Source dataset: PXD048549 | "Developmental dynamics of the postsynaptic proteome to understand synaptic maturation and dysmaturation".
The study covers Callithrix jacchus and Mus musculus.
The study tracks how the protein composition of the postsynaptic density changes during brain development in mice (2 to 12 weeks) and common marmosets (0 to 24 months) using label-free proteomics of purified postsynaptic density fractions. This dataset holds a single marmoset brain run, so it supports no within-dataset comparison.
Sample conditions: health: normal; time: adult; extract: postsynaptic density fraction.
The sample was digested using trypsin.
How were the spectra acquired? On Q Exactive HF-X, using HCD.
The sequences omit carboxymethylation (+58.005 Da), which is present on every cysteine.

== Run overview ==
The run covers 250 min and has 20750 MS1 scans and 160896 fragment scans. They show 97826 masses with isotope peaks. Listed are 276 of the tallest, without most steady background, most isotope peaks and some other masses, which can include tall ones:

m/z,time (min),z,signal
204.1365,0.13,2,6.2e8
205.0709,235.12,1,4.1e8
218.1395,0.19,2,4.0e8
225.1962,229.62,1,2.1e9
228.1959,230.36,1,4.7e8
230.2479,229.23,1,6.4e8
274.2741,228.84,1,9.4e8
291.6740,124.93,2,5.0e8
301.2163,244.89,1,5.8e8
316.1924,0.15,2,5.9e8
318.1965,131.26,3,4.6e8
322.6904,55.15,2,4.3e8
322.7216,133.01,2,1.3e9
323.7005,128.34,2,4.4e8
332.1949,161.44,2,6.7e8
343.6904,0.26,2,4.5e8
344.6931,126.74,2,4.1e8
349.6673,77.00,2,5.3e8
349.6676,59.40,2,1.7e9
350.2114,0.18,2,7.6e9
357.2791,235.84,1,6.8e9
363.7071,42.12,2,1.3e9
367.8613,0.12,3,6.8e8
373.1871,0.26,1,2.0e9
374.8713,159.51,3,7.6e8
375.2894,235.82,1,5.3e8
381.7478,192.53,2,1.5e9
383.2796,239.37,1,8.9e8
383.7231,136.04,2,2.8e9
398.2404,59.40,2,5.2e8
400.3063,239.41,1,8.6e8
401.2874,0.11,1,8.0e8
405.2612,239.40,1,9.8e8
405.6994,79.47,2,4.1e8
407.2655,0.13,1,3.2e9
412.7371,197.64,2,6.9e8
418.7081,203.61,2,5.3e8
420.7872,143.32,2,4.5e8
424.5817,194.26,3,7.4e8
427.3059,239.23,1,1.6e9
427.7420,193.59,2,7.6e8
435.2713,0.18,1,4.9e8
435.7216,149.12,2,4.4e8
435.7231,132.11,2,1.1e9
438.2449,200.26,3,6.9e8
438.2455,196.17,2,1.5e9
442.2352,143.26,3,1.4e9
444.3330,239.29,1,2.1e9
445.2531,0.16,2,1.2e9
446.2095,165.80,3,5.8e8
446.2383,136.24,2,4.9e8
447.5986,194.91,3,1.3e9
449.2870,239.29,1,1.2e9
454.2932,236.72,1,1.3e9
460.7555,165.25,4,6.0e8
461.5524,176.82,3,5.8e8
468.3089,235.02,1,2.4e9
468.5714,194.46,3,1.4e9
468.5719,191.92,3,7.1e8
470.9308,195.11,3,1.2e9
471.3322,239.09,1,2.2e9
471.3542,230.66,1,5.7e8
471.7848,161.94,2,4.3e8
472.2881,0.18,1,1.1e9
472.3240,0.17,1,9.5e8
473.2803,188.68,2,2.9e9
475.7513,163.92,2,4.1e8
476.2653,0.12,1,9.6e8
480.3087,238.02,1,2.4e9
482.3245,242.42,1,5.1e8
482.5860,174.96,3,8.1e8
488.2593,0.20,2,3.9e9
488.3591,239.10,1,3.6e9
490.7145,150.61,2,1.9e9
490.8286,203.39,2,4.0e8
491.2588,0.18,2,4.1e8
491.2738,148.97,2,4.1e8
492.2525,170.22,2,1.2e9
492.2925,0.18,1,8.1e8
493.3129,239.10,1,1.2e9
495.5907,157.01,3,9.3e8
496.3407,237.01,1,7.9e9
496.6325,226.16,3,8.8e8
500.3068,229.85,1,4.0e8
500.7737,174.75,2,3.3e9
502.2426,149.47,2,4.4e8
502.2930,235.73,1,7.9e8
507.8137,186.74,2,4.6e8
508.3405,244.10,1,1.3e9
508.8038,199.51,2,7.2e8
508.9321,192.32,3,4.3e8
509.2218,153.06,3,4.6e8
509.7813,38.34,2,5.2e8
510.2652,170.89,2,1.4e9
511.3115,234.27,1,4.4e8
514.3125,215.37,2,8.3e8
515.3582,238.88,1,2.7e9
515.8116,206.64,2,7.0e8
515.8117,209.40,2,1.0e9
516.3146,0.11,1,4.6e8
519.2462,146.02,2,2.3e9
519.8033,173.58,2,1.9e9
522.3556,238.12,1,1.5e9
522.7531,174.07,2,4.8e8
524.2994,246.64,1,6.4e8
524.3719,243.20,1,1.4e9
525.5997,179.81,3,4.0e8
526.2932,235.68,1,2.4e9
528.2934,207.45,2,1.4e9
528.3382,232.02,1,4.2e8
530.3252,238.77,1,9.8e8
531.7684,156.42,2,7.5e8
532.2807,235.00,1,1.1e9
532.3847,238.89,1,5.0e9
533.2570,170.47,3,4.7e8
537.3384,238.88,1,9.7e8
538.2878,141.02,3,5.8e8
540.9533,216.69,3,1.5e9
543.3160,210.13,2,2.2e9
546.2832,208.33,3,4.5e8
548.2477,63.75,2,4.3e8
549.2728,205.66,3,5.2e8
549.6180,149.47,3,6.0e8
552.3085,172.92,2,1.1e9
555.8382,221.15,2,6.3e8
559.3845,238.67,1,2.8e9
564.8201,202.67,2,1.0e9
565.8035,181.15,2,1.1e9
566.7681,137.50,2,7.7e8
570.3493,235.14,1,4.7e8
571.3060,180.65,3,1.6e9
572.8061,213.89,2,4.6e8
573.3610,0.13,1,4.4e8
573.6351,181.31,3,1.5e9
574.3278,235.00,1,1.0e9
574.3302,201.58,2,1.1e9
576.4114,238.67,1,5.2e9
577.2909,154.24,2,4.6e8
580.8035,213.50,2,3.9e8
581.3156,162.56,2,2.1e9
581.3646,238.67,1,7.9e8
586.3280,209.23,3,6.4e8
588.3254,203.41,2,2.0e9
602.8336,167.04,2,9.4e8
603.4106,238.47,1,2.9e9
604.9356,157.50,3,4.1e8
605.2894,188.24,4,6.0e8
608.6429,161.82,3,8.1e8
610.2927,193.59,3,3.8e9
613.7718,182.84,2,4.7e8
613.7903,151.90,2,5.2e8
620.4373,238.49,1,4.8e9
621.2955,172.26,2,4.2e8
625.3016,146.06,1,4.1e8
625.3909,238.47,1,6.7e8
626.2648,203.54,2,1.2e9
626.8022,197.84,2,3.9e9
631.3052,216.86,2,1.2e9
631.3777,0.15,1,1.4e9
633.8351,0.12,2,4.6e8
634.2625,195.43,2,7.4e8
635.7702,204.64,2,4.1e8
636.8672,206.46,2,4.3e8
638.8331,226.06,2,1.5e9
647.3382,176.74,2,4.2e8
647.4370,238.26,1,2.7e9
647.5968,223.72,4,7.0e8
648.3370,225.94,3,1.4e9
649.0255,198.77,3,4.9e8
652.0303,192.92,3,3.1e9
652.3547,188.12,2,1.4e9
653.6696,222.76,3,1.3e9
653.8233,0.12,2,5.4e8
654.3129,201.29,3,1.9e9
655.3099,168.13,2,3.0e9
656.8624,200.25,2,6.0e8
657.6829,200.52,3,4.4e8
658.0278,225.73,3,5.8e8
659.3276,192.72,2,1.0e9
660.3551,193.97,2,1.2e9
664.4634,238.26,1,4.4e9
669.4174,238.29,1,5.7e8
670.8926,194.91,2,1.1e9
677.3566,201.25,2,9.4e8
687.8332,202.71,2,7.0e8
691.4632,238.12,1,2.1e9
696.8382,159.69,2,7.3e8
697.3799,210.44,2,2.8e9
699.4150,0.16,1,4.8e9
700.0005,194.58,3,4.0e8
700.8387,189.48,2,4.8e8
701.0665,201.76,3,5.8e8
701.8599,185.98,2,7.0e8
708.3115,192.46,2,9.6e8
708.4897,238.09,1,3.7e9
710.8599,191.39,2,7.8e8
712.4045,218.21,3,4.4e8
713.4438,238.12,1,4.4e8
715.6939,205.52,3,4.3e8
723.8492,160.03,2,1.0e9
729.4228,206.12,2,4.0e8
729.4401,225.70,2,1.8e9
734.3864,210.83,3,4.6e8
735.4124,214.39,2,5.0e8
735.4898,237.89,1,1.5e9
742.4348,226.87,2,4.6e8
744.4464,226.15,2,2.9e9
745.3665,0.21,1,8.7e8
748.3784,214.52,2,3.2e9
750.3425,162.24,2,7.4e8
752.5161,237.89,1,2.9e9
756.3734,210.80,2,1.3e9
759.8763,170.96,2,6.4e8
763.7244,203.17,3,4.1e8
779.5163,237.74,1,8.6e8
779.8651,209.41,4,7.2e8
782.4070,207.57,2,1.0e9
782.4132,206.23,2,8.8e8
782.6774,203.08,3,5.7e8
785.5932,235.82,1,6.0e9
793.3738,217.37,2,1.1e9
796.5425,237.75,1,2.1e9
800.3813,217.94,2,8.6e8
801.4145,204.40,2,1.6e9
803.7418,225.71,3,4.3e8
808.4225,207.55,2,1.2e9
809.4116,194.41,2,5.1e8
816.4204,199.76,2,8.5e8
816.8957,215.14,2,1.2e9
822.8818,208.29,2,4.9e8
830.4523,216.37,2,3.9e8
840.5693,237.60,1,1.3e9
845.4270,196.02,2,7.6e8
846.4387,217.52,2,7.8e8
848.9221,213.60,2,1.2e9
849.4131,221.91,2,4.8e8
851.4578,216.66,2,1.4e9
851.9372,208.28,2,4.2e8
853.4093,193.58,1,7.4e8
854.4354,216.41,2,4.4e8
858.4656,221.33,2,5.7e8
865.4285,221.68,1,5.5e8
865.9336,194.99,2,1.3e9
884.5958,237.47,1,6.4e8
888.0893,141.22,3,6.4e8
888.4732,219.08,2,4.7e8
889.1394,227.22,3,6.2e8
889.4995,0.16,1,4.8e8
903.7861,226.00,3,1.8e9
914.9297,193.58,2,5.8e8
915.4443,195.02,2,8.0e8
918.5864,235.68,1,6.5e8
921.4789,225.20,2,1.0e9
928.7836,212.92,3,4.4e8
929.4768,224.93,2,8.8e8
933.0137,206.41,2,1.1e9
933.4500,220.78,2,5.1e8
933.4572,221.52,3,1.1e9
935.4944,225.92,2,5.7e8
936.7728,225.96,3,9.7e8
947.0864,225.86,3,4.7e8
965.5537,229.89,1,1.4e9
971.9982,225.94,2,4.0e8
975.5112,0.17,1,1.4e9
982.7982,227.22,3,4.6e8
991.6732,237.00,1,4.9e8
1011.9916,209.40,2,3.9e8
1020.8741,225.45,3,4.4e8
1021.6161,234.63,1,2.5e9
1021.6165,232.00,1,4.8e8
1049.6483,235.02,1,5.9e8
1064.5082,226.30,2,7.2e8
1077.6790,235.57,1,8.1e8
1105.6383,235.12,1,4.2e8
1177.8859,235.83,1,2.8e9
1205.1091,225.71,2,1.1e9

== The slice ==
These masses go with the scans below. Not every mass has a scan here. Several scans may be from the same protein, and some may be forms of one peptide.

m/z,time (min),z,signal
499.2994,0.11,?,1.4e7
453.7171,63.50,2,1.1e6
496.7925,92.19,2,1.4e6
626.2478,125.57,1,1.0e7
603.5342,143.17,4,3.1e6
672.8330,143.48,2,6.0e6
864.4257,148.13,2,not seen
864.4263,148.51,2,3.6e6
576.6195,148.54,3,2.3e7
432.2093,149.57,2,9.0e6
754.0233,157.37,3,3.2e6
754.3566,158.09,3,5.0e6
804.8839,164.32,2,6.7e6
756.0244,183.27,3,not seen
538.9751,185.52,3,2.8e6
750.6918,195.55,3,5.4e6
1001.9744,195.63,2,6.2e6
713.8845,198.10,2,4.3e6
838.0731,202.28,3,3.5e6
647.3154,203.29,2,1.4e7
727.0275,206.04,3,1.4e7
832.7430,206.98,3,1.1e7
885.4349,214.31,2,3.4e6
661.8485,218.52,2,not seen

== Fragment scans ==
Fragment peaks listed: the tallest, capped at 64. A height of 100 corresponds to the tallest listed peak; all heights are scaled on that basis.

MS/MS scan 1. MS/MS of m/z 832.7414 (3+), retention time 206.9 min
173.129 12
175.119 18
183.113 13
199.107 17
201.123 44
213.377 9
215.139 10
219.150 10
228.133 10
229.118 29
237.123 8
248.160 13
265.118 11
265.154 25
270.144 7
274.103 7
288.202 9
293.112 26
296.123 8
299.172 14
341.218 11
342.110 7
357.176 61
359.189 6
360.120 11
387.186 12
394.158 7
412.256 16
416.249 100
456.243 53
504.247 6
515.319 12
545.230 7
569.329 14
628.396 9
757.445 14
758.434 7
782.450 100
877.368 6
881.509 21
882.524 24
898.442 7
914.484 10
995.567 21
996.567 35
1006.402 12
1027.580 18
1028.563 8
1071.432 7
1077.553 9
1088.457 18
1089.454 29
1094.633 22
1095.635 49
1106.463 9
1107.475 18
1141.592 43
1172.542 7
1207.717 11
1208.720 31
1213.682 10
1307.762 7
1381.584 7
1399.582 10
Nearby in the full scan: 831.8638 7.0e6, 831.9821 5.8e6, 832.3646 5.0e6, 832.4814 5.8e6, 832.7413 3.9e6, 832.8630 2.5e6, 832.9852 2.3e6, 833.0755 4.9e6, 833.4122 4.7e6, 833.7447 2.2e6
Annotated peaks: {"248.160": "y(2) +TK", "416.249": "y(4) +PA", "515.319": "y(5) +V", "628.396": "y(6) +I", "757.445": "y(7) +E", "1027.580": "y(10) +GNV", "1213.682": "y(12) +SV", "898.442": "y(18) 2+", "229.118": "b(2) +LD", "201.123": "a(2)", "270.144": "internal-PAT", "342.110": "internal-PTC-H2O", "360.120": "internal-PTC"}
First choice: LDPTCLGMADHASVGNVEIVPATK, strong
Probably co-isolated: DIQVIVNVPPTIQAR (2+), giving y(1) 175.119, b(3) 357.176, b(4) 456.243, b(5) 569.329, y(7) 782.450, b(8) 881.509, y(9) 995.567, y(10) 1094.633, y(11) 1207.717

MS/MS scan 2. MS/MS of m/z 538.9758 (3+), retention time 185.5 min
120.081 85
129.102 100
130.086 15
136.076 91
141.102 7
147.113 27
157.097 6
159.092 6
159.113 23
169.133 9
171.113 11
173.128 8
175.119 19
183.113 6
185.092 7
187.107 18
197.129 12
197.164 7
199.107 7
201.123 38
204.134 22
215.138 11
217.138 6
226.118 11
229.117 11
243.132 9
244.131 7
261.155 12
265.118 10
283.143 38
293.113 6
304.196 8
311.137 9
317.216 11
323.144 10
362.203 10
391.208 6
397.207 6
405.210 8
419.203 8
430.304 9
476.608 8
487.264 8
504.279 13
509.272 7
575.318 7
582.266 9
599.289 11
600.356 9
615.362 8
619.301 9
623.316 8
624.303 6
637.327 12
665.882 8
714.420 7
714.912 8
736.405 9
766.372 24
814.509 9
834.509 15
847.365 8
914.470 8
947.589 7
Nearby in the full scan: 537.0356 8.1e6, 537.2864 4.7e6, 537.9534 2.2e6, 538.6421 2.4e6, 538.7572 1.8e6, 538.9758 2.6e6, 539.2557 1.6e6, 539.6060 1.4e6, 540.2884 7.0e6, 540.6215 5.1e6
Annotated peaks: {"147.113": "y(1) +K", "204.134": "y(2) +G", "317.216": "y(3) +L", "159.113": "y(3) 2+", "430.304": "y(4) +L", "814.509": "y(8)", "615.362": "y(12) 2+", "665.882": "y(13) 2+ +T", "714.420": "y(14) 2+ +P", "476.608": "y(14) 3+", "187.107": "b(2) +VS", "129.102": "y(1)-H2O", "130.086": "y(1)-NH3"}
First choice: VSPTSAEKGDLVLLGK isolated at M+1, very strong

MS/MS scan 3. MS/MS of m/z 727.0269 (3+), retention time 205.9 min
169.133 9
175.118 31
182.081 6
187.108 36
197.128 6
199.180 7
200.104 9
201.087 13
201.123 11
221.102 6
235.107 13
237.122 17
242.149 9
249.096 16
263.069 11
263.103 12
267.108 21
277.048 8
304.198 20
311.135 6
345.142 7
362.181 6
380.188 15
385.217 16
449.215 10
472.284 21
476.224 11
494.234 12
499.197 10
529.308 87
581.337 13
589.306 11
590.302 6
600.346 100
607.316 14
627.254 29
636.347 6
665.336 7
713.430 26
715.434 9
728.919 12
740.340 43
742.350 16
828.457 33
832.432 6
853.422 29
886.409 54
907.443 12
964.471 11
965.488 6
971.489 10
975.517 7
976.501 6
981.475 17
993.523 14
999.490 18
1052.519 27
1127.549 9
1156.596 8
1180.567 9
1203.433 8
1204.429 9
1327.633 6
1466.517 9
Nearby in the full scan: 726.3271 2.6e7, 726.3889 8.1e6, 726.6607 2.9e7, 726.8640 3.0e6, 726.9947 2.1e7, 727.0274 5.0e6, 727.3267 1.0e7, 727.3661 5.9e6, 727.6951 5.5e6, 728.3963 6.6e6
Annotated peaks: {"175.118": "y(1) +R", "499.197": "y(3) +CY", "627.254": "y(4) +Q", "740.340": "y(5) +L", "853.422": "y(6) +I", "981.475": "y(7) +Q", "1052.519": "y(8) +A", "1180.567": "y(9) +Q", "385.217": "b(3) +RVE", "581.337": "b(5) +PV", "742.350": "b(6) +C", "886.409": "b(8) +SG", "999.490": "b(9) +L", "1127.549": "b(10) +Q", "832.432": "b(15)-NH3 2+", "971.489": "a(9)"}
First choice: RVEPVCSGLQAQILQCYR, very strong
Probably co-isolated: EHINLGCDM[+15.9949]DFDIAGPSIR (3+), giving b(2) 267.108, y(4) 472.284, b(4) 494.234, y(5) 529.308, y(6) 600.346, b(5) 607.316, y(7) 713.430, y(8) 828.457, y(9) 975.517

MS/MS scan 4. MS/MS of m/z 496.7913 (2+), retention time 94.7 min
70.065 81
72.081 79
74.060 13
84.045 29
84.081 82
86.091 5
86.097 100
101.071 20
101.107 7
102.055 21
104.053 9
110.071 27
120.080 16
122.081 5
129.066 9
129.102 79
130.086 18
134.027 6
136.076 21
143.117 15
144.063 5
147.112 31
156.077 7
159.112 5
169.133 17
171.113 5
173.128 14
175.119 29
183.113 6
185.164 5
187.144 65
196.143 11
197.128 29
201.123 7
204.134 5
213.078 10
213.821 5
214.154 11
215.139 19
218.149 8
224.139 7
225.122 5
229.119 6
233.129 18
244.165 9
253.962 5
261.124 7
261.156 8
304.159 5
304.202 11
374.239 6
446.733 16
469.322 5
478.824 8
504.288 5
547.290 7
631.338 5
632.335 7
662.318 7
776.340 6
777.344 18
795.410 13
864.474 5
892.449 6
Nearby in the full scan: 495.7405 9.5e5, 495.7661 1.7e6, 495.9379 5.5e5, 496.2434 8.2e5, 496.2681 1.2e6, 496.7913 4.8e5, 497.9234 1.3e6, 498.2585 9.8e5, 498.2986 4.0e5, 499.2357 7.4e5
Annotated peaks: {"147.112": "y(1) +K", "218.149": "y(2) +A", "864.474": "y(8)", "129.102": "y(1)-H2O", "130.086": "y(1)-NH3", "201.123": "y(2)-NH3", "225.122": "y(4)-NH3 2+", "183.113": "b(2)-NH3", "101.107": "a(1)", "72.081": "imm V", "74.060": "imm T", "84.081": "imm K-NH3", "86.097": "imm L/I", "120.080": "imm F"}
First choice: KADLVFTAK, strong

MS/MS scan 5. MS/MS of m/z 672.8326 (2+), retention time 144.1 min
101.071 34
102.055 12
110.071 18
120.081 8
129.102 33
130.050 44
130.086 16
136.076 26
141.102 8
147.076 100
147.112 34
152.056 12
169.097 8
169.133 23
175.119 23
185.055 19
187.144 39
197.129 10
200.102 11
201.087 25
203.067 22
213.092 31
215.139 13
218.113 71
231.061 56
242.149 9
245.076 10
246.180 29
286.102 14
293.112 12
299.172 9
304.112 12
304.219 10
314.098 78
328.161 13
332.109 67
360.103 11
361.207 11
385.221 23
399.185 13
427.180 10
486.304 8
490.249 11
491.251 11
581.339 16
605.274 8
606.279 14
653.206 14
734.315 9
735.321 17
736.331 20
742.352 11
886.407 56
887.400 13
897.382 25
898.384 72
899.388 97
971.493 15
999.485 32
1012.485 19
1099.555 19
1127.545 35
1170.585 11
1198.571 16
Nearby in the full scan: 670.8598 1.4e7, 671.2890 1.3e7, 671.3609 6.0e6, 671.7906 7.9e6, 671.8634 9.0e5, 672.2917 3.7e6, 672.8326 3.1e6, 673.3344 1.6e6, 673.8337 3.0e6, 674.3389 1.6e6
Against scan 3, the neutral mass is about 834.41 Da lighter. Shared peaks include scan 3's b(3), b(5), b(6), b(8), b(9) and b(10). Moved by the same mass: scan 3's y(8) to 218.113 (y(2) here).
Annotated peaks: {"147.076": "y(1) +Q", "218.113": "y(2) +A", "385.221": "b(3) +RVE", "581.339": "b(5) +PV", "742.352": "b(6) +C", "886.407": "b(8) +SG", "999.485": "b(9) +L", "1127.545": "b(10) +Q", "130.050": "y(1)-NH3", "200.102": "y(2)-H2O", "201.087": "y(2)-NH3", "328.161": "y(3)-H2O", "971.493": "a(9)", "1099.555": "a(10)", "299.172": "internal-GLQ", "101.071": "imm Q", "102.055": "imm E"}
First choice: RVEPVCSGLQAQ, very strong

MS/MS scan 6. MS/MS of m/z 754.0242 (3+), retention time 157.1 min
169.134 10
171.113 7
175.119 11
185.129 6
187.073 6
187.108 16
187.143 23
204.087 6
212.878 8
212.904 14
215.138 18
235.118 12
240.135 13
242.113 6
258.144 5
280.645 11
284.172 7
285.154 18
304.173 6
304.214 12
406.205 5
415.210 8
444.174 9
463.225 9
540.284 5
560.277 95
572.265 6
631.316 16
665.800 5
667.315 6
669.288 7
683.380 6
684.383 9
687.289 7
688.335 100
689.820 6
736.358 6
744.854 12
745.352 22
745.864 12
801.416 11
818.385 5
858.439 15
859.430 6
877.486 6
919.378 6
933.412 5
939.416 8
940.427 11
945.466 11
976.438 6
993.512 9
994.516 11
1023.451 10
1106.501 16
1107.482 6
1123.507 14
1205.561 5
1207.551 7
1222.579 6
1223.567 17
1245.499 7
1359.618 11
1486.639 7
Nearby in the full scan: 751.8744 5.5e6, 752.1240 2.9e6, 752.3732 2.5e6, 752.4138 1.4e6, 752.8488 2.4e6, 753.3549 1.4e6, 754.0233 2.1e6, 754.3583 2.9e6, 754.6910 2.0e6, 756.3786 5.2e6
Annotated peaks: {"175.119": "y(1) +R", "406.205": "y(4) +SSG", "463.225": "y(5) +G", "560.277": "y(6) +P", "280.645": "y(6) 2+", "631.316": "y(7) +A", "688.335": "y(8) +G", "801.416": "y(9) +I", "858.439": "y(10) +G", "945.466": "y(11) +S", "1106.501": "y(12) +C", "1205.561": "y(13) +V", "1359.618": "y(15) +GP", "1023.451": "y(22) 2+", "215.138": "b(2) +LT", "940.427": "b(10)-H2O", "187.143": "a(2)", "171.113": "internal-GI", "240.135": "internal-SGI-H2O", "242.113": "internal-PGS", "258.144": "internal-SGI", "444.174": "internal-PGSSD", "572.265": "internal-PGSSDK"}
First choice: LTPGSSDKN[+0.9840]GPVCSGIGAPGSSGR, strong

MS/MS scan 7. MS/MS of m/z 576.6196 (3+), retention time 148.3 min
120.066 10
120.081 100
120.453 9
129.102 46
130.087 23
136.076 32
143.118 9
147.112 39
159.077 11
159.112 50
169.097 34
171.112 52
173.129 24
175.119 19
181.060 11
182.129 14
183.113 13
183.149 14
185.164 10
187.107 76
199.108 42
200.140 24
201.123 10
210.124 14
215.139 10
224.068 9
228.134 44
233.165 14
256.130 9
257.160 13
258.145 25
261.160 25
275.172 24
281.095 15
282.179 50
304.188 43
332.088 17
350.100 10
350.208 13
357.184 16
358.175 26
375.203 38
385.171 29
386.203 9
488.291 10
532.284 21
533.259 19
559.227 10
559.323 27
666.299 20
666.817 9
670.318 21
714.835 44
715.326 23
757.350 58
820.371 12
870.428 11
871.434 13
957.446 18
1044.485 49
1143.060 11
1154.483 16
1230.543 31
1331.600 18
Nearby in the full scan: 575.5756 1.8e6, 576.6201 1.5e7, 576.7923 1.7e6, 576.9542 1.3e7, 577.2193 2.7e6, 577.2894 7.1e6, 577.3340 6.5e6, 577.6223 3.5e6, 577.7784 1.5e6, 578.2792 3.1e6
Annotated peaks: {"147.112": "y(1) +K", "275.172": "y(2) +Q", "533.259": "y(4) +EE", "670.318": "y(5) +H", "757.350": "y(6) +S", "870.428": "y(7) +I", "957.446": "y(8) +S", "1044.485": "y(9) +S", "1230.543": "y(11) +GE", "1331.600": "y(12) +T", "666.299": "y(12) 2+", "714.835": "y(13) 2+ +P", "187.107": "b(2) +VS", "129.102": "y(1)-H2O", "130.087": "y(1)-NH3", "257.160": "y(2)-H2O", "258.145": "y(2)-NH3", "386.203": "y(3)-H2O", "169.097": "b(2)-H2O", "282.179": "b(3)-H2O", "159.112": "a(2)", "256.130": "internal-PTG", "385.171": "internal-PTGE"}
First choice: VSLPTGESSISHEEQK, very strong

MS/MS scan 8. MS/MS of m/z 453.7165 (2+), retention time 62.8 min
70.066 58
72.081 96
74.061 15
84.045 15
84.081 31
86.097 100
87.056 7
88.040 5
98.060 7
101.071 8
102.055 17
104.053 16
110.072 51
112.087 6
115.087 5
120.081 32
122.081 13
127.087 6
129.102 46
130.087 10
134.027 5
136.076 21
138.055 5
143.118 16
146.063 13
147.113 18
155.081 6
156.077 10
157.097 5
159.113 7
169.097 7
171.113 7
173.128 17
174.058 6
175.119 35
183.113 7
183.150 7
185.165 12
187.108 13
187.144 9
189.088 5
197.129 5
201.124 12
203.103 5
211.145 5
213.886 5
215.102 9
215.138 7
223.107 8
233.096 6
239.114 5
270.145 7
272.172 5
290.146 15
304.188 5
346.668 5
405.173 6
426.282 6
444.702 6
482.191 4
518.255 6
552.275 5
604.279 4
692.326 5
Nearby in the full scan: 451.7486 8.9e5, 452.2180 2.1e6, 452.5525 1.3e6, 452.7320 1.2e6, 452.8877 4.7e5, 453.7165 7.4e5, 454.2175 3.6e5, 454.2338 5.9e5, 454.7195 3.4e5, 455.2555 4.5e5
Annotated peaks: -
First choice: unassigned

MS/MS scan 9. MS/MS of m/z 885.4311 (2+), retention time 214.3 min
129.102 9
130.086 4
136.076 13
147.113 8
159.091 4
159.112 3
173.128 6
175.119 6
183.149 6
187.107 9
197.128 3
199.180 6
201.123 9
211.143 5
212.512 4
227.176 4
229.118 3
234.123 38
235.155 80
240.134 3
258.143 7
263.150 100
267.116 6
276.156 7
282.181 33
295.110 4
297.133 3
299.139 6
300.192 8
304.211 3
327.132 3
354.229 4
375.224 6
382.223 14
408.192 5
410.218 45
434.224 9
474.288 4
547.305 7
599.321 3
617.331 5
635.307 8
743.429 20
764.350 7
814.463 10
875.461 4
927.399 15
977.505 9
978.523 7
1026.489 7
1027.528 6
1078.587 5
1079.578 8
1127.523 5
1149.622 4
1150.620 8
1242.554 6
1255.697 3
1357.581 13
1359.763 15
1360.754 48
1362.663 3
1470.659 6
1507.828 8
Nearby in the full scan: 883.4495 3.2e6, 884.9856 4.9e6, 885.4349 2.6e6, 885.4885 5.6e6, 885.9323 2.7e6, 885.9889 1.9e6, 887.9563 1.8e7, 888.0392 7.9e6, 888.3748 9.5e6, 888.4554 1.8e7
Annotated peaks: {"147.113": "y(1) +K", "276.156": "y(2) +E", "375.224": "y(3) +V", "474.288": "y(4) +V", "635.307": "y(5) +C", "764.350": "y(6) +E", "1026.489": "y(8) +VY", "1127.523": "y(9) +T", "1242.554": "y(10) +D", "1357.581": "y(11) +D", "1470.659": "y(12) +L", "187.107": "b(2) +VS", "300.192": "b(3) +L", "129.102": "y(1)-H2O", "130.086": "y(1)-NH3", "258.143": "y(2)-H2O", "282.181": "b(3)-H2O", "159.112": "a(2)", "136.076": "imm Y"}
First choice: VSLLDDTVYECVVEK, very strong

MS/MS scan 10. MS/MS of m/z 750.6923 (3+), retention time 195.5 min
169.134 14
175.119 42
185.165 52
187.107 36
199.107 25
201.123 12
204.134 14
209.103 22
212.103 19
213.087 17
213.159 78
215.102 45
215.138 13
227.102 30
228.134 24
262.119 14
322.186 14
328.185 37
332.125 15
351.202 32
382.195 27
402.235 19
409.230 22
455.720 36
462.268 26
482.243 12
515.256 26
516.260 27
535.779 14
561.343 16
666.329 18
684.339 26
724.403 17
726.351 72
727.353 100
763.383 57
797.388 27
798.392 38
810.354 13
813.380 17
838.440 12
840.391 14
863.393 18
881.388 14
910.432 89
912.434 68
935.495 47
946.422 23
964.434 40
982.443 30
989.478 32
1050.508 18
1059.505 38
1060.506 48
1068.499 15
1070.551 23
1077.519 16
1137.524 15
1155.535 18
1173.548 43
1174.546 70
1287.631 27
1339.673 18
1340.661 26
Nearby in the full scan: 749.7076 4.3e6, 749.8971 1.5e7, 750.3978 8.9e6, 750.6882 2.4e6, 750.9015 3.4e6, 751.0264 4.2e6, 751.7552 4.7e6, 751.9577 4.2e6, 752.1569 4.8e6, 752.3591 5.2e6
Annotated peaks: {"204.134": "y(2) +GK", "351.202": "y(3) +F", "482.243": "y(4) +M", "684.339": "y(6) +TT", "813.380": "y(7) +E", "910.432": "y(8) +P", "455.720": "y(8) 2+", "1068.499": "y(10) +GT", "1155.535": "y(11) +S", "810.354": "b(7)", "982.443": "b(9) +AT", "187.107": "y(2)-NH3", "666.329": "y(6)-H2O", "1137.524": "y(11)-H2O", "213.087": "b(2)-H2O", "863.393": "b(8)-H2O", "964.434": "b(9)-H2O", "1077.519": "b(10)-H2O"}
First choice: ETLEAHEATISGTPETTMFGK, very strong

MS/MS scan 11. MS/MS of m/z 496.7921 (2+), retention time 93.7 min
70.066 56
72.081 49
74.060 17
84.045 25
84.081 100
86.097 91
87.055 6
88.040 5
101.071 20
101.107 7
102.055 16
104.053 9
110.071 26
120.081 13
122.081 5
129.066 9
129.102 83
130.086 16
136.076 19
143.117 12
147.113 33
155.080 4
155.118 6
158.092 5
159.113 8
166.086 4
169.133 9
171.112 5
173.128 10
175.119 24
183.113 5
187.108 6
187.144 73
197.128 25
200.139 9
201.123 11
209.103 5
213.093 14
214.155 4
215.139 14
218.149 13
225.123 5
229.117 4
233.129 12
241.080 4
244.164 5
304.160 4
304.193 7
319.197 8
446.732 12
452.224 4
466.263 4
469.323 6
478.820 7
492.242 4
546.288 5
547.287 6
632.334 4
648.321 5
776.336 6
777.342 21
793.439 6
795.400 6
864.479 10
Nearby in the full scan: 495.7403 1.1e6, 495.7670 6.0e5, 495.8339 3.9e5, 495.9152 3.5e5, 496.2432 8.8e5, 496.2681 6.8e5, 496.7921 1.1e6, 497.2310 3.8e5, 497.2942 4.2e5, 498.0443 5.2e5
The same precursor as scan 4. The peaks in common include that scan's y(1), y(2) and y(8).
Annotated peaks: {"147.113": "y(1) +K", "218.149": "y(2) +A", "319.197": "y(3) +T", "466.263": "y(4) +F", "793.439": "y(7) +DLV", "864.479": "y(8) +A", "200.139": "b(2) +KA", "129.102": "y(1)-H2O", "130.086": "y(1)-NH3", "201.123": "y(2)-NH3", "225.123": "y(4)-NH3 2+", "183.113": "b(2)-NH3", "101.107": "a(1)", "72.081": "imm V", "74.060": "imm T", "84.081": "imm K-NH3", "86.097": "imm L/I", "88.040": "imm D", "120.081": "imm F"}
First choice: KADLVFTAK, very strong

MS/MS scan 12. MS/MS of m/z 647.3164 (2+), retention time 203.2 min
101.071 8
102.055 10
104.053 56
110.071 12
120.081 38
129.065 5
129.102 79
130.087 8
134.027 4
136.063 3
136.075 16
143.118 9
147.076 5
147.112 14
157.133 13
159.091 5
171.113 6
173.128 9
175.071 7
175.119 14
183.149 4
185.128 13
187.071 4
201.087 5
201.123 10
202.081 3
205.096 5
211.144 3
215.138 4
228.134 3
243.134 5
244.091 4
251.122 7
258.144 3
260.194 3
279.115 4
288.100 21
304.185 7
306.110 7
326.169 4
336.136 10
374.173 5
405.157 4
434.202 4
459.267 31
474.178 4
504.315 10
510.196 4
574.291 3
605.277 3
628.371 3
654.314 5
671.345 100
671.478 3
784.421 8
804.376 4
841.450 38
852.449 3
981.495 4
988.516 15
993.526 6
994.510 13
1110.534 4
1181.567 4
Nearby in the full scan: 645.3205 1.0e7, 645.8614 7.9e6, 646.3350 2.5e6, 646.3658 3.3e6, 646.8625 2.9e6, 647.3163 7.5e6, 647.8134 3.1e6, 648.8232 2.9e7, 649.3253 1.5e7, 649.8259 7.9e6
Annotated peaks: {"175.119": "y(1) +R", "459.267": "y(4) +GNL", "574.291": "y(5) +D", "671.345": "y(6) +P", "784.421": "y(7) +L", "841.450": "y(8) +G", "988.516": "y(9) +F", "175.071": "b(2) +SS", "306.110": "b(3) +M", "510.196": "b(5) +FG", "654.314": "y(6)-NH3", "288.100": "b(3)-H2O", "605.277": "b(6)-H2O", "147.076": "a(2)", "143.118": "internal-GL-CO", "171.113": "internal-GL", "183.149": "internal-LP-CO", "205.096": "internal-FG", "211.144": "internal-LP", "228.134": "internal-NL", "251.122": "internal-MF-CO", "279.115": "internal-MF", "326.169": "internal-LPD", "336.136": "internal-MFG", "104.053": "imm M", "120.081": "imm F"}
First choice: SSMFGLPDGNLR, very strong

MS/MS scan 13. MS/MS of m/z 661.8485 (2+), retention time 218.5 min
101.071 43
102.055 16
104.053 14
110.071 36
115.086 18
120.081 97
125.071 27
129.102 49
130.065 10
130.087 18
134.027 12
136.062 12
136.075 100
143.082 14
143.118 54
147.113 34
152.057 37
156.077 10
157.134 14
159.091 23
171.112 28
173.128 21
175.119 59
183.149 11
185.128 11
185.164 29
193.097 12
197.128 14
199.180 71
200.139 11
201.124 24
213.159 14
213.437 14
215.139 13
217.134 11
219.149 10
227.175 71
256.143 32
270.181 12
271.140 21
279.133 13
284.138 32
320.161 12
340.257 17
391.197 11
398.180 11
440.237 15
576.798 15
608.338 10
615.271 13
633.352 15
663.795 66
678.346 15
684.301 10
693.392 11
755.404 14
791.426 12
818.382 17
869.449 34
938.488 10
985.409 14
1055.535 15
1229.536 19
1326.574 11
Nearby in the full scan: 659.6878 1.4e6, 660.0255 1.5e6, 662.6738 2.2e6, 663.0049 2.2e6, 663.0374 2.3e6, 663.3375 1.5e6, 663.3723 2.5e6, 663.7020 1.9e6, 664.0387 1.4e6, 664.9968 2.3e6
Annotated peaks: {"147.113": "y(1) +K", "608.338": "y(5)", "755.404": "y(6) +F", "869.449": "y(7) +N", "1055.535": "y(8) +W", "576.798": "y(9) 2+ +P", "171.112": "b(2) +GI", "129.102": "y(1)-H2O", "130.087": "y(1)-NH3", "143.118": "a(2)", "398.180": "internal-PWN", "120.081": "imm F", "159.091": "imm W"}
First choice: GIPWNFTFNVK, very strong

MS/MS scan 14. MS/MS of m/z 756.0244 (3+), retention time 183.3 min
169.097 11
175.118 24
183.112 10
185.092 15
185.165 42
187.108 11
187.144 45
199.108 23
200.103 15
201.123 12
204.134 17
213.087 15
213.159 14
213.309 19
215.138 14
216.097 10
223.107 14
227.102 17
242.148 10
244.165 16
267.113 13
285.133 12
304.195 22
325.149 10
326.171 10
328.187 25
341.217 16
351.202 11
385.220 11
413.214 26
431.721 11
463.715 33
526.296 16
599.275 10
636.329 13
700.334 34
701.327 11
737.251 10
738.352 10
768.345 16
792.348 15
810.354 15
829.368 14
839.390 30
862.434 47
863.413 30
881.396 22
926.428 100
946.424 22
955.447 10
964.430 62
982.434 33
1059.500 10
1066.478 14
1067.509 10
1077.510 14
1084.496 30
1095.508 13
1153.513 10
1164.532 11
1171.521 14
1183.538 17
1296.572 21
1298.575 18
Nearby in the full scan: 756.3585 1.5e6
Compared with scan 10, the neutral mass is about 16.00 Da heavier. The peaks in common include that scan's b(7), b(9), y(2) and y(3). Moved by the same mass, divided by the ion's charge: that scan's y(6) to 700.334, y(7) to 829.368, y(8) to 926.428, y(8) 2+ to 463.715, y(10) to 1084.496.
Annotated peaks: {"204.134": "y(2) +GK", "351.202": "y(3) +F", "599.275": "y(5) +TM[+15.9949]", "700.334": "y(6) +T", "829.368": "y(7) +E", "926.428": "y(8) +P", "463.715": "y(8) 2+", "1084.496": "y(10) +GT", "1171.521": "y(11) +S", "810.354": "b(7)", "881.396": "b(8) +A", "982.434": "b(9) +T", "1095.508": "b(10) +I", "187.108": "y(2)-NH3", "636.329": "y(6)-CH4SO", "1066.478": "y(10)-H2O", "1153.513": "y(11)-H2O", "213.087": "b(2)-H2O", "326.171": "b(3)-H2O", "792.348": "b(7)-H2O", "964.430": "b(9)-H2O", "1077.510": "b(10)-H2O", "1164.532": "b(11)-H2O"}
First choice: ETLEAHEATISGTPETTM[+15.9949]FGK, very strong

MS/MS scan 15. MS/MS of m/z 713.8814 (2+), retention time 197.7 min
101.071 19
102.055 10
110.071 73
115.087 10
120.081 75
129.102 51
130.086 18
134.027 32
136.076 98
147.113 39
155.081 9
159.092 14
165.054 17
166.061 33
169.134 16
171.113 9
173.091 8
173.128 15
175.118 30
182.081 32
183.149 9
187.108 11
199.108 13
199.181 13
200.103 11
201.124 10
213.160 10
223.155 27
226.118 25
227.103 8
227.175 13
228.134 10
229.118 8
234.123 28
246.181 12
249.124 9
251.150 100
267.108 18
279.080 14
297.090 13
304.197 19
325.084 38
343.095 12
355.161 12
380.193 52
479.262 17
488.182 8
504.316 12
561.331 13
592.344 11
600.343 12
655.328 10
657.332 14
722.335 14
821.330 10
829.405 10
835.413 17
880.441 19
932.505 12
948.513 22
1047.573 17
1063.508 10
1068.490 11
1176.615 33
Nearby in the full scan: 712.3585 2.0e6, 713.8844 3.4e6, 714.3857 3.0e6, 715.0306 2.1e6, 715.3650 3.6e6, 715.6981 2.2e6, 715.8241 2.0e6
Annotated peaks: {"147.113": "y(1) +K", "246.181": "y(2) +V", "561.331": "y(5) +SDL", "722.335": "y(6) +C", "835.413": "y(7) +L", "948.513": "y(8) +L", "1047.573": "y(9) +V", "1176.615": "y(10) +E", "657.332": "y(11) 2+ +H", "251.150": "b(2) +LH", "380.193": "b(3) +E", "479.262": "b(4) +V", "592.344": "b(5) +L", "1068.490": "b(9)", "129.102": "y(1)-H2O", "130.086": "y(1)-NH3", "223.155": "a(2)", "102.055": "imm E", "110.071": "imm H"}
First choice: LHEVLLCSDLVK, very strong

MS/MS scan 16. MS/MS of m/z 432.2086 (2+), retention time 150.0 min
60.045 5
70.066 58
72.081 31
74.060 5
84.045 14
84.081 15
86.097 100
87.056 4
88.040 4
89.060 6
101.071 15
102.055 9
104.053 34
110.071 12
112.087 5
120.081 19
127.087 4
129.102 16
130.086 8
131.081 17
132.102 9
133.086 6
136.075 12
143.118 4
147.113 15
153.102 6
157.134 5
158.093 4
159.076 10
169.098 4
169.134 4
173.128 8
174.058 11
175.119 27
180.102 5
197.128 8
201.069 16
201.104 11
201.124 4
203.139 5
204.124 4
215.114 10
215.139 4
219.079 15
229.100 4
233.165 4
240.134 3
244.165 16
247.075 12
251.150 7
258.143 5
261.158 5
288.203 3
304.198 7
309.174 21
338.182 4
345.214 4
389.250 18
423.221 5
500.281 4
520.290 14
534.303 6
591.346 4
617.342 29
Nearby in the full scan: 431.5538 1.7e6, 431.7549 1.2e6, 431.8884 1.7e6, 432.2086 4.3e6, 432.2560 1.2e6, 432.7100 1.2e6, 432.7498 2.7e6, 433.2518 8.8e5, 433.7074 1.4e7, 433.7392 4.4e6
Annotated peaks: {"175.119": "y(1) +R", "288.203": "y(2) +L", "389.250": "y(3) +T", "520.290": "y(4) +M", "617.342": "y(5) +P", "309.174": "y(5) 2+", "247.075": "b(2) +MD", "158.093": "y(1)-NH3", "219.079": "a(2)", "197.128": "internal-TL-H2O", "201.104": "internal-PM-CO", "215.139": "internal-TL", "229.100": "internal-PM", "70.066": "imm P", "74.060": "imm T", "86.097": "imm L/I", "88.040": "imm D", "104.053": "imm M", "112.087": "imm R-NH3"}
First choice: MDPMTLR, very strong

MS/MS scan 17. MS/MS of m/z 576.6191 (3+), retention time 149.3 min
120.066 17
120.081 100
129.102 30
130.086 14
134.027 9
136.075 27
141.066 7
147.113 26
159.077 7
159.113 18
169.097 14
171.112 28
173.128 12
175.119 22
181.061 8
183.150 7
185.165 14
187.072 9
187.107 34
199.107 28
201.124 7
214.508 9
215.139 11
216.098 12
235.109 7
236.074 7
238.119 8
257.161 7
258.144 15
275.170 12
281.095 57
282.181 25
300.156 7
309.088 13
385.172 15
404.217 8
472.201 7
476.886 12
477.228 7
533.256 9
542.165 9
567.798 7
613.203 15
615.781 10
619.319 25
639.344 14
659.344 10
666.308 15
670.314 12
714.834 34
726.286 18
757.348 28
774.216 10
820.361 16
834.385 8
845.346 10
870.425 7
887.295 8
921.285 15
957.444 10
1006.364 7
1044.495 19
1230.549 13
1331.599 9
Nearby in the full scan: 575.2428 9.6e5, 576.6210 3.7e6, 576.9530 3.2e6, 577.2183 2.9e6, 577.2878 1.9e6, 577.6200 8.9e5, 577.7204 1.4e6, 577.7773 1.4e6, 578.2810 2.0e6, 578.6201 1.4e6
The same precursor as scan 7. Recurring here: scan 7's y(5), y(6), y(7), y(9), y(11), y(12), y(12) 2+ and y(13) 2+.
Annotated peaks: {"147.113": "y(1) +K", "275.170": "y(2) +Q", "404.217": "y(3) +E", "533.256": "y(4) +E", "670.314": "y(5) +H", "757.348": "y(6) +S", "870.425": "y(7) +I", "1044.495": "y(9) +SS", "1230.549": "y(11) +GE", "615.781": "y(11) 2+", "1331.599": "y(12) +T", "666.308": "y(12) 2+", "714.834": "y(13) 2+ +P", "187.107": "b(2) +VS", "129.102": "y(1)-H2O", "130.086": "y(1)-NH3", "257.161": "y(2)-H2O", "258.144": "y(2)-NH3", "169.097": "b(2)-H2O", "282.181": "b(3)-H2O", "159.113": "a(2)", "385.172": "internal-PTGE", "472.201": "internal-PTGES"}
First choice: VSLPTGESSISHEEQK, very strong

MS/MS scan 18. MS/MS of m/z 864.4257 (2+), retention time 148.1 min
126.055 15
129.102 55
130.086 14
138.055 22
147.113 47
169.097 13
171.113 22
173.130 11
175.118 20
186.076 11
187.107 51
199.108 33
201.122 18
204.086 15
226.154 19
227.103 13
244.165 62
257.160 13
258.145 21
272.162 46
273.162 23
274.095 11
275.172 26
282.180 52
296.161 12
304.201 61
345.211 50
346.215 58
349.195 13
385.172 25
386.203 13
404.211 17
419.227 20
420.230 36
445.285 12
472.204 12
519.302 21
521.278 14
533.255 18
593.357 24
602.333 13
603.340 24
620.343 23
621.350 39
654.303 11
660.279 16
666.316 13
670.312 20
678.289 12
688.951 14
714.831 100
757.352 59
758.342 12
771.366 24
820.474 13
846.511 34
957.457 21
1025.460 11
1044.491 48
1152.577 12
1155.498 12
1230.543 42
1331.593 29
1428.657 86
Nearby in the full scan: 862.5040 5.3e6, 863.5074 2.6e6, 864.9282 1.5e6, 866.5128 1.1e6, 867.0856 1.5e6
Same neutral mass as scan 7, in a different charge state and at about the same time. The peaks in common include scan 7's y(5), y(6), y(8), y(9), y(11), y(12), y(12) 2+ and y(13) 2+.
Annotated peaks: {"147.113": "y(1) +K", "275.172": "y(2) +Q", "404.211": "y(3) +E", "533.255": "y(4) +E", "670.312": "y(5) +H", "757.352": "y(6) +S", "957.457": "y(8) +SI", "1044.491": "y(9) +S", "1230.543": "y(11) +GE", "1331.593": "y(12) +T", "666.316": "y(12) 2+", "1428.657": "y(13) +P", "714.831": "y(13) 2+", "771.366": "y(14) 2+ +L", "187.107": "b(2) +VS", "129.102": "y(1)-H2O", "130.086": "y(1)-NH3", "257.160": "y(2)-H2O", "258.145": "y(2)-NH3", "386.203": "y(3)-H2O", "169.097": "b(2)-H2O", "282.180": "b(3)-H2O", "171.113": "internal-PT-CO", "173.130": "internal-SL-CO", "199.108": "internal-PT", "201.122": "internal-SL", "385.172": "internal-PTGE", "472.204": "internal-PTGES"}
First choice: VSLPTGESSISHEEQK, very strong

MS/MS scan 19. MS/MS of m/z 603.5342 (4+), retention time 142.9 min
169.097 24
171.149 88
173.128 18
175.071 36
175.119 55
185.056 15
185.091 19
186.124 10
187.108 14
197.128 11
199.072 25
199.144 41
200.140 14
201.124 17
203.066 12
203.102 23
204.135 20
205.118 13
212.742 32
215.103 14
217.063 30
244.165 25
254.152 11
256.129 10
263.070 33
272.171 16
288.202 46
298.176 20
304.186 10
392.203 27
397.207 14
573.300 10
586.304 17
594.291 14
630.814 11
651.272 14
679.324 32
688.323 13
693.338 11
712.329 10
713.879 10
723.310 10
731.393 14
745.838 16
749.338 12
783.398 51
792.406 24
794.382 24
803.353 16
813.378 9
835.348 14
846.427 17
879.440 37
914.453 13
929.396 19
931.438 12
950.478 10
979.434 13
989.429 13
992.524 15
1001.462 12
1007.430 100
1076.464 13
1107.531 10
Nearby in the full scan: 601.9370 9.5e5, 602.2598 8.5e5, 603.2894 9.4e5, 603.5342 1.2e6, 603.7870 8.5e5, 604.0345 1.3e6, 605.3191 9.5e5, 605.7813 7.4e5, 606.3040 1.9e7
Annotated peaks: {"693.338": "y(7)", "794.382": "y(8) +T", "931.438": "y(9) +H", "713.879": "y(14) 2+", "263.070": "b(2) +M[+15.9949]D", "200.140": "y(2)-H2O", "201.124": "y(2)-NH3", "199.072": "b(2)-CH4SO"}
First choice: M[+15.9949]DPASSGEGHPVLSVHTDTTASAK, weak
Probably co-isolated: VDLSISEQSTK (2+), giving b(2) 215.103, y(6) 679.324, y(7) 792.406, y(8) 879.440, y(9) 992.524

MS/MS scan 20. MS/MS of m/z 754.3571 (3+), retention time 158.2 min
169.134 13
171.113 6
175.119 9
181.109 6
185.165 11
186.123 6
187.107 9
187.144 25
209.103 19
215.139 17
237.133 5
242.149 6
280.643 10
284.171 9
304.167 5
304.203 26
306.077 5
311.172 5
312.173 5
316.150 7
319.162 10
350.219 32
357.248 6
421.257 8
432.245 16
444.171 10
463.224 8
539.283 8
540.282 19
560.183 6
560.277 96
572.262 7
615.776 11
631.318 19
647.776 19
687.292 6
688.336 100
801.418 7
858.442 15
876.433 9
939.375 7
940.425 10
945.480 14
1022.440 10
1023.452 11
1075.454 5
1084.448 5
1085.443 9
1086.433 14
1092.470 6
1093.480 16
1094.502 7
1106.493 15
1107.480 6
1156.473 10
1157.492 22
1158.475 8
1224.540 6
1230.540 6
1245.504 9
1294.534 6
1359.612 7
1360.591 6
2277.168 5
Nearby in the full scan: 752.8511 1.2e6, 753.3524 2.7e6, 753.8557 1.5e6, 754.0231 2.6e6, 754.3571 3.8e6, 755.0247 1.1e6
Annotated peaks: {"175.119": "y(1) +R", "463.224": "y(5)", "560.277": "y(6) +P", "280.643": "y(6) 2+", "631.318": "y(7) +A", "688.336": "y(8) +G", "801.418": "y(9) +I", "858.442": "y(10) +G", "945.480": "y(11) +S", "1106.493": "y(12) +C", "1359.612": "y(15) +GPV", "1023.452": "y(22) 2+", "215.139": "b(2) +LT", "940.425": "b(10)-H2O", "187.144": "a(2)", "171.113": "internal-GI", "242.149": "internal-IGA", "306.077": "internal-CSG", "444.171": "internal-PGSSD"}
First choice: LTPGSSDKN[+0.9840]GPVCSGIGAPGSSGR isolated at M+1, strong

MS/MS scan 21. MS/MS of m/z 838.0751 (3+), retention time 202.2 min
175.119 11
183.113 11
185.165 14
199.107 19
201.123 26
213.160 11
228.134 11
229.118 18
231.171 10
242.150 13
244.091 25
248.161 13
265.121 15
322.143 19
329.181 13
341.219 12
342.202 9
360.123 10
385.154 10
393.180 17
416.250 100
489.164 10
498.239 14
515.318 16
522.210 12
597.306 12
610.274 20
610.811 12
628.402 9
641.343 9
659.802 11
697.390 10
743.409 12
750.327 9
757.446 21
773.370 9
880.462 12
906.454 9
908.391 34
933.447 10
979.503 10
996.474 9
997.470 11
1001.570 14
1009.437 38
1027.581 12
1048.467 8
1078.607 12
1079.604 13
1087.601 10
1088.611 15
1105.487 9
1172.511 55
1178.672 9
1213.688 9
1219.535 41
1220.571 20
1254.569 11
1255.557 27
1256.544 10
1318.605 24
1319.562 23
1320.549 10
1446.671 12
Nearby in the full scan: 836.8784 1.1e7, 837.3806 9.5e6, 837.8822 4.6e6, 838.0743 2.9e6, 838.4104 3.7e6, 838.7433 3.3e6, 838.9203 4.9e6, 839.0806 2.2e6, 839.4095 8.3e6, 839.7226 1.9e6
Compared with scan 1, the neutral mass is about 16.00 Da heavier. Recurring here: scan 1's b(2), y(2), y(4), y(5), y(6), y(7), y(10) and y(12). Moved by the same mass, divided by the ion's charge: scan 1's y(18) 2+ to 906.454.
Annotated peaks: {"248.161": "y(2) +TK", "416.250": "y(4) +PA", "515.318": "y(5) +V", "628.402": "y(6) +I", "757.446": "y(7) +E", "1027.581": "y(10) +GNV", "1213.688": "y(12) +SV", "906.454": "y(18) 2+", "229.118": "b(2) +LD", "201.123": "a(2)", "342.202": "internal-VEI", "360.123": "internal-PTC"}
First choice: LDPTCLGM[+15.9949]ADHASVGNVEIVPATK, strong

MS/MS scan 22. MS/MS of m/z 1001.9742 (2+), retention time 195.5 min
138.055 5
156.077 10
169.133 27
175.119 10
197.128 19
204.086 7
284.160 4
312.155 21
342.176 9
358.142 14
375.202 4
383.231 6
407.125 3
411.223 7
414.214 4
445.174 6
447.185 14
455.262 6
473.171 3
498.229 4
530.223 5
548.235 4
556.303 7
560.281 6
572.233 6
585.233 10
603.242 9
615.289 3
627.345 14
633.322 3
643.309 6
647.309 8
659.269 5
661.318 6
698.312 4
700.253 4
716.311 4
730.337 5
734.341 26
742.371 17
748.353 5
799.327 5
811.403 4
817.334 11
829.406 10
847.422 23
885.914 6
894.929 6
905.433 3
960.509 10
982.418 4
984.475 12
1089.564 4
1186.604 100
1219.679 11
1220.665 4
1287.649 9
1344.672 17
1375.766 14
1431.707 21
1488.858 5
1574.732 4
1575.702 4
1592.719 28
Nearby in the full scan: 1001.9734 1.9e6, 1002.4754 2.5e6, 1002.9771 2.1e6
Annotated peaks: {"175.119": "y(1) +R", "560.281": "y(5)", "647.309": "y(6) +S", "734.341": "y(7) +S", "847.422": "y(8) +L", "960.509": "y(9) +L", "1186.604": "y(11) +PE", "1287.649": "y(12) +T", "1344.672": "y(13) +G", "1431.707": "y(14) +S", "1592.719": "y(15) +C", "894.929": "y(17) 2+ +PV", "312.155": "b(3) +VDP", "411.223": "b(4) +V", "572.233": "b(5) +C", "659.269": "b(6) +S", "817.334": "b(8) +GT", "829.406": "y(8)-H2O", "1575.702": "y(15)-NH3", "885.914": "y(17)-H2O 2+", "799.327": "b(8)-H2O", "284.160": "a(3)", "383.231": "a(4)", "169.133": "internal-PV-CO", "197.128": "internal-PV", "358.142": "internal-PVC", "407.125": "internal-CSGT", "445.174": "internal-PVCS", "473.171": "internal-DPVC", "603.242": "internal-PVCSGT"}
First choice: VDPVCSGTPELLSSGQAER, very strong

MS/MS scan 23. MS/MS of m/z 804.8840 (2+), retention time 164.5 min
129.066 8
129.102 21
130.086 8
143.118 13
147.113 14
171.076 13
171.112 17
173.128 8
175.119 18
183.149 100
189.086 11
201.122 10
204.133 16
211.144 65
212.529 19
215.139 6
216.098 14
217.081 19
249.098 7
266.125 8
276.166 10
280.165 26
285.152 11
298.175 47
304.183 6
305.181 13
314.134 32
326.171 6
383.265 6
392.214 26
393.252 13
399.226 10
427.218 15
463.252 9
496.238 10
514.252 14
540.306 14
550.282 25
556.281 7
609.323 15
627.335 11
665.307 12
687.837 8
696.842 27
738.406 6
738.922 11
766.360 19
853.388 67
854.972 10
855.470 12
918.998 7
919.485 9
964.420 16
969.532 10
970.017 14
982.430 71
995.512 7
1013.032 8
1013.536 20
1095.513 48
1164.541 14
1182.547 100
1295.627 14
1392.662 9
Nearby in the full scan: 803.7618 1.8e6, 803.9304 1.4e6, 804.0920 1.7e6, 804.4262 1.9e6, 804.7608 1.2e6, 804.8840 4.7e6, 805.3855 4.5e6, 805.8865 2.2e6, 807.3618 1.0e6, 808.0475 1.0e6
Annotated peaks: {"147.113": "y(1) +K", "204.133": "y(2) +G", "305.181": "y(3) +T", "392.214": "y(4) +S", "463.252": "y(5) +A", "550.282": "y(6) +S", "665.307": "y(7) +D", "766.360": "y(8) +T", "853.388": "y(9) +S", "982.430": "y(10) +E", "1095.513": "y(11) +L", "1182.547": "y(12) +S", "1295.627": "y(13) +L", "696.842": "y(14) 2+ +P", "217.081": "b(2) +TD", "314.134": "b(3) +P", "427.218": "b(4) +L", "514.252": "b(5) +S", "627.335": "b(6) +L", "129.102": "y(1)-H2O", "130.086": "y(1)-NH3", "964.420": "y(10)-H2O", "1164.541": "y(12)-H2O", "687.837": "y(14)-H2O 2+", "496.238": "b(5)-H2O", "609.323": "b(6)-H2O", "189.086": "a(2)", "173.128": "internal-LS-CO", "183.149": "internal-PL-CO", "201.122": "internal-LS", "211.144": "internal-PL", "280.165": "internal-PLS-H2O", "298.175": "internal-PLS", "326.171": "internal-DPL"}
First choice: TDPLSLESTDSASTGK, very strong

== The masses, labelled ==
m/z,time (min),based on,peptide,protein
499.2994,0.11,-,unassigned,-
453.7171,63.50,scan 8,unassigned,-
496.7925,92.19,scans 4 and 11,KADLVFTAK,GPRIN1
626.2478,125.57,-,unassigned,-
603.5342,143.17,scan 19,M[+15.9949]DPASSGEGHPVLSVHTDTTASAK (uncertain),"GPRIN1, if the peptide is right"
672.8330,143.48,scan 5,RVEPVCSGLQAQ,CHCHD6
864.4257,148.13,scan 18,VSLPTGESSISHEEQK,CHCHD6
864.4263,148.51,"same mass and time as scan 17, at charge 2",VSLPTGESSISHEEQK,CHCHD6
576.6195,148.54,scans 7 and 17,VSLPTGESSISHEEQK,CHCHD6
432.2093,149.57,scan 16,MDPMTLR,GPRIN1
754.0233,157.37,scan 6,LTPGSSDKN[+0.9840]GPVCSGIGAPGSSGR,GPRIN1
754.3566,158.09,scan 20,LTPGSSDKN[+0.9840]GPVCSGIGAPGSSGR isolated at M+1,GPRIN1
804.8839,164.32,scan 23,TDPLSLESTDSASTGK,GPRIN1
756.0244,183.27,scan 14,ETLEAHEATISGTPETTM[+15.9949]FGK,GPRIN1
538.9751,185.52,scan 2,VSPTSAEKGDLVLLGK isolated at M+1,GPRIN1
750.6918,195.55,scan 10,ETLEAHEATISGTPETTMFGK,GPRIN1
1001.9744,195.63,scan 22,VDPVCSGTPELLSSGQAER,GPRIN1
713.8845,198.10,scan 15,LHEVLLCSDLVK,CHCHD6
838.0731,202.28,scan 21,LDPTCLGM[+15.9949]ADHASVGNVEIVPATK,GPRIN1
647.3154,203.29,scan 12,SSMFGLPDGNLR,CHCHD6
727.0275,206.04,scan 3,RVEPVCSGLQAQILQCYR,CHCHD6
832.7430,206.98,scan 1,LDPTCLGMADHASVGNVEIVPATK,GPRIN1
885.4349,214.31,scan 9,VSLLDDTVYECVVEK,EPB41
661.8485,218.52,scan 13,GIPWNFTFNVK,EPB41

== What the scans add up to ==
- Scans 1, 2, 4, 6, 10, 11, 14, 16, 20, 21, 22 and 23: 8 peptides of G protein-regulated inducer of neurite outgrowth 1 (GPRIN1, F7CTE5). These scans cover residues 107-127, 175-183, 200-206, 272-287, 296-311, 320-367 and 424-442 of its 1012 residues. Scan 19 may belong here too.
- Scans 3, 5, 7, 12, 15, 17 and 18: 5 peptides of Coiled-coil-helix-coiled-coil-helix domain containing 6 (CHCHD6, F7HBA6). These scans cover residues 50-61, 118-133, 214-231 and 234-245 of its 257 residues.
- Scans 9 and 13: 2 peptides of Protein 4.1 (EPB41, U3F3W9). These scans cover residues 214-228 and 277-287 of its 864 residues.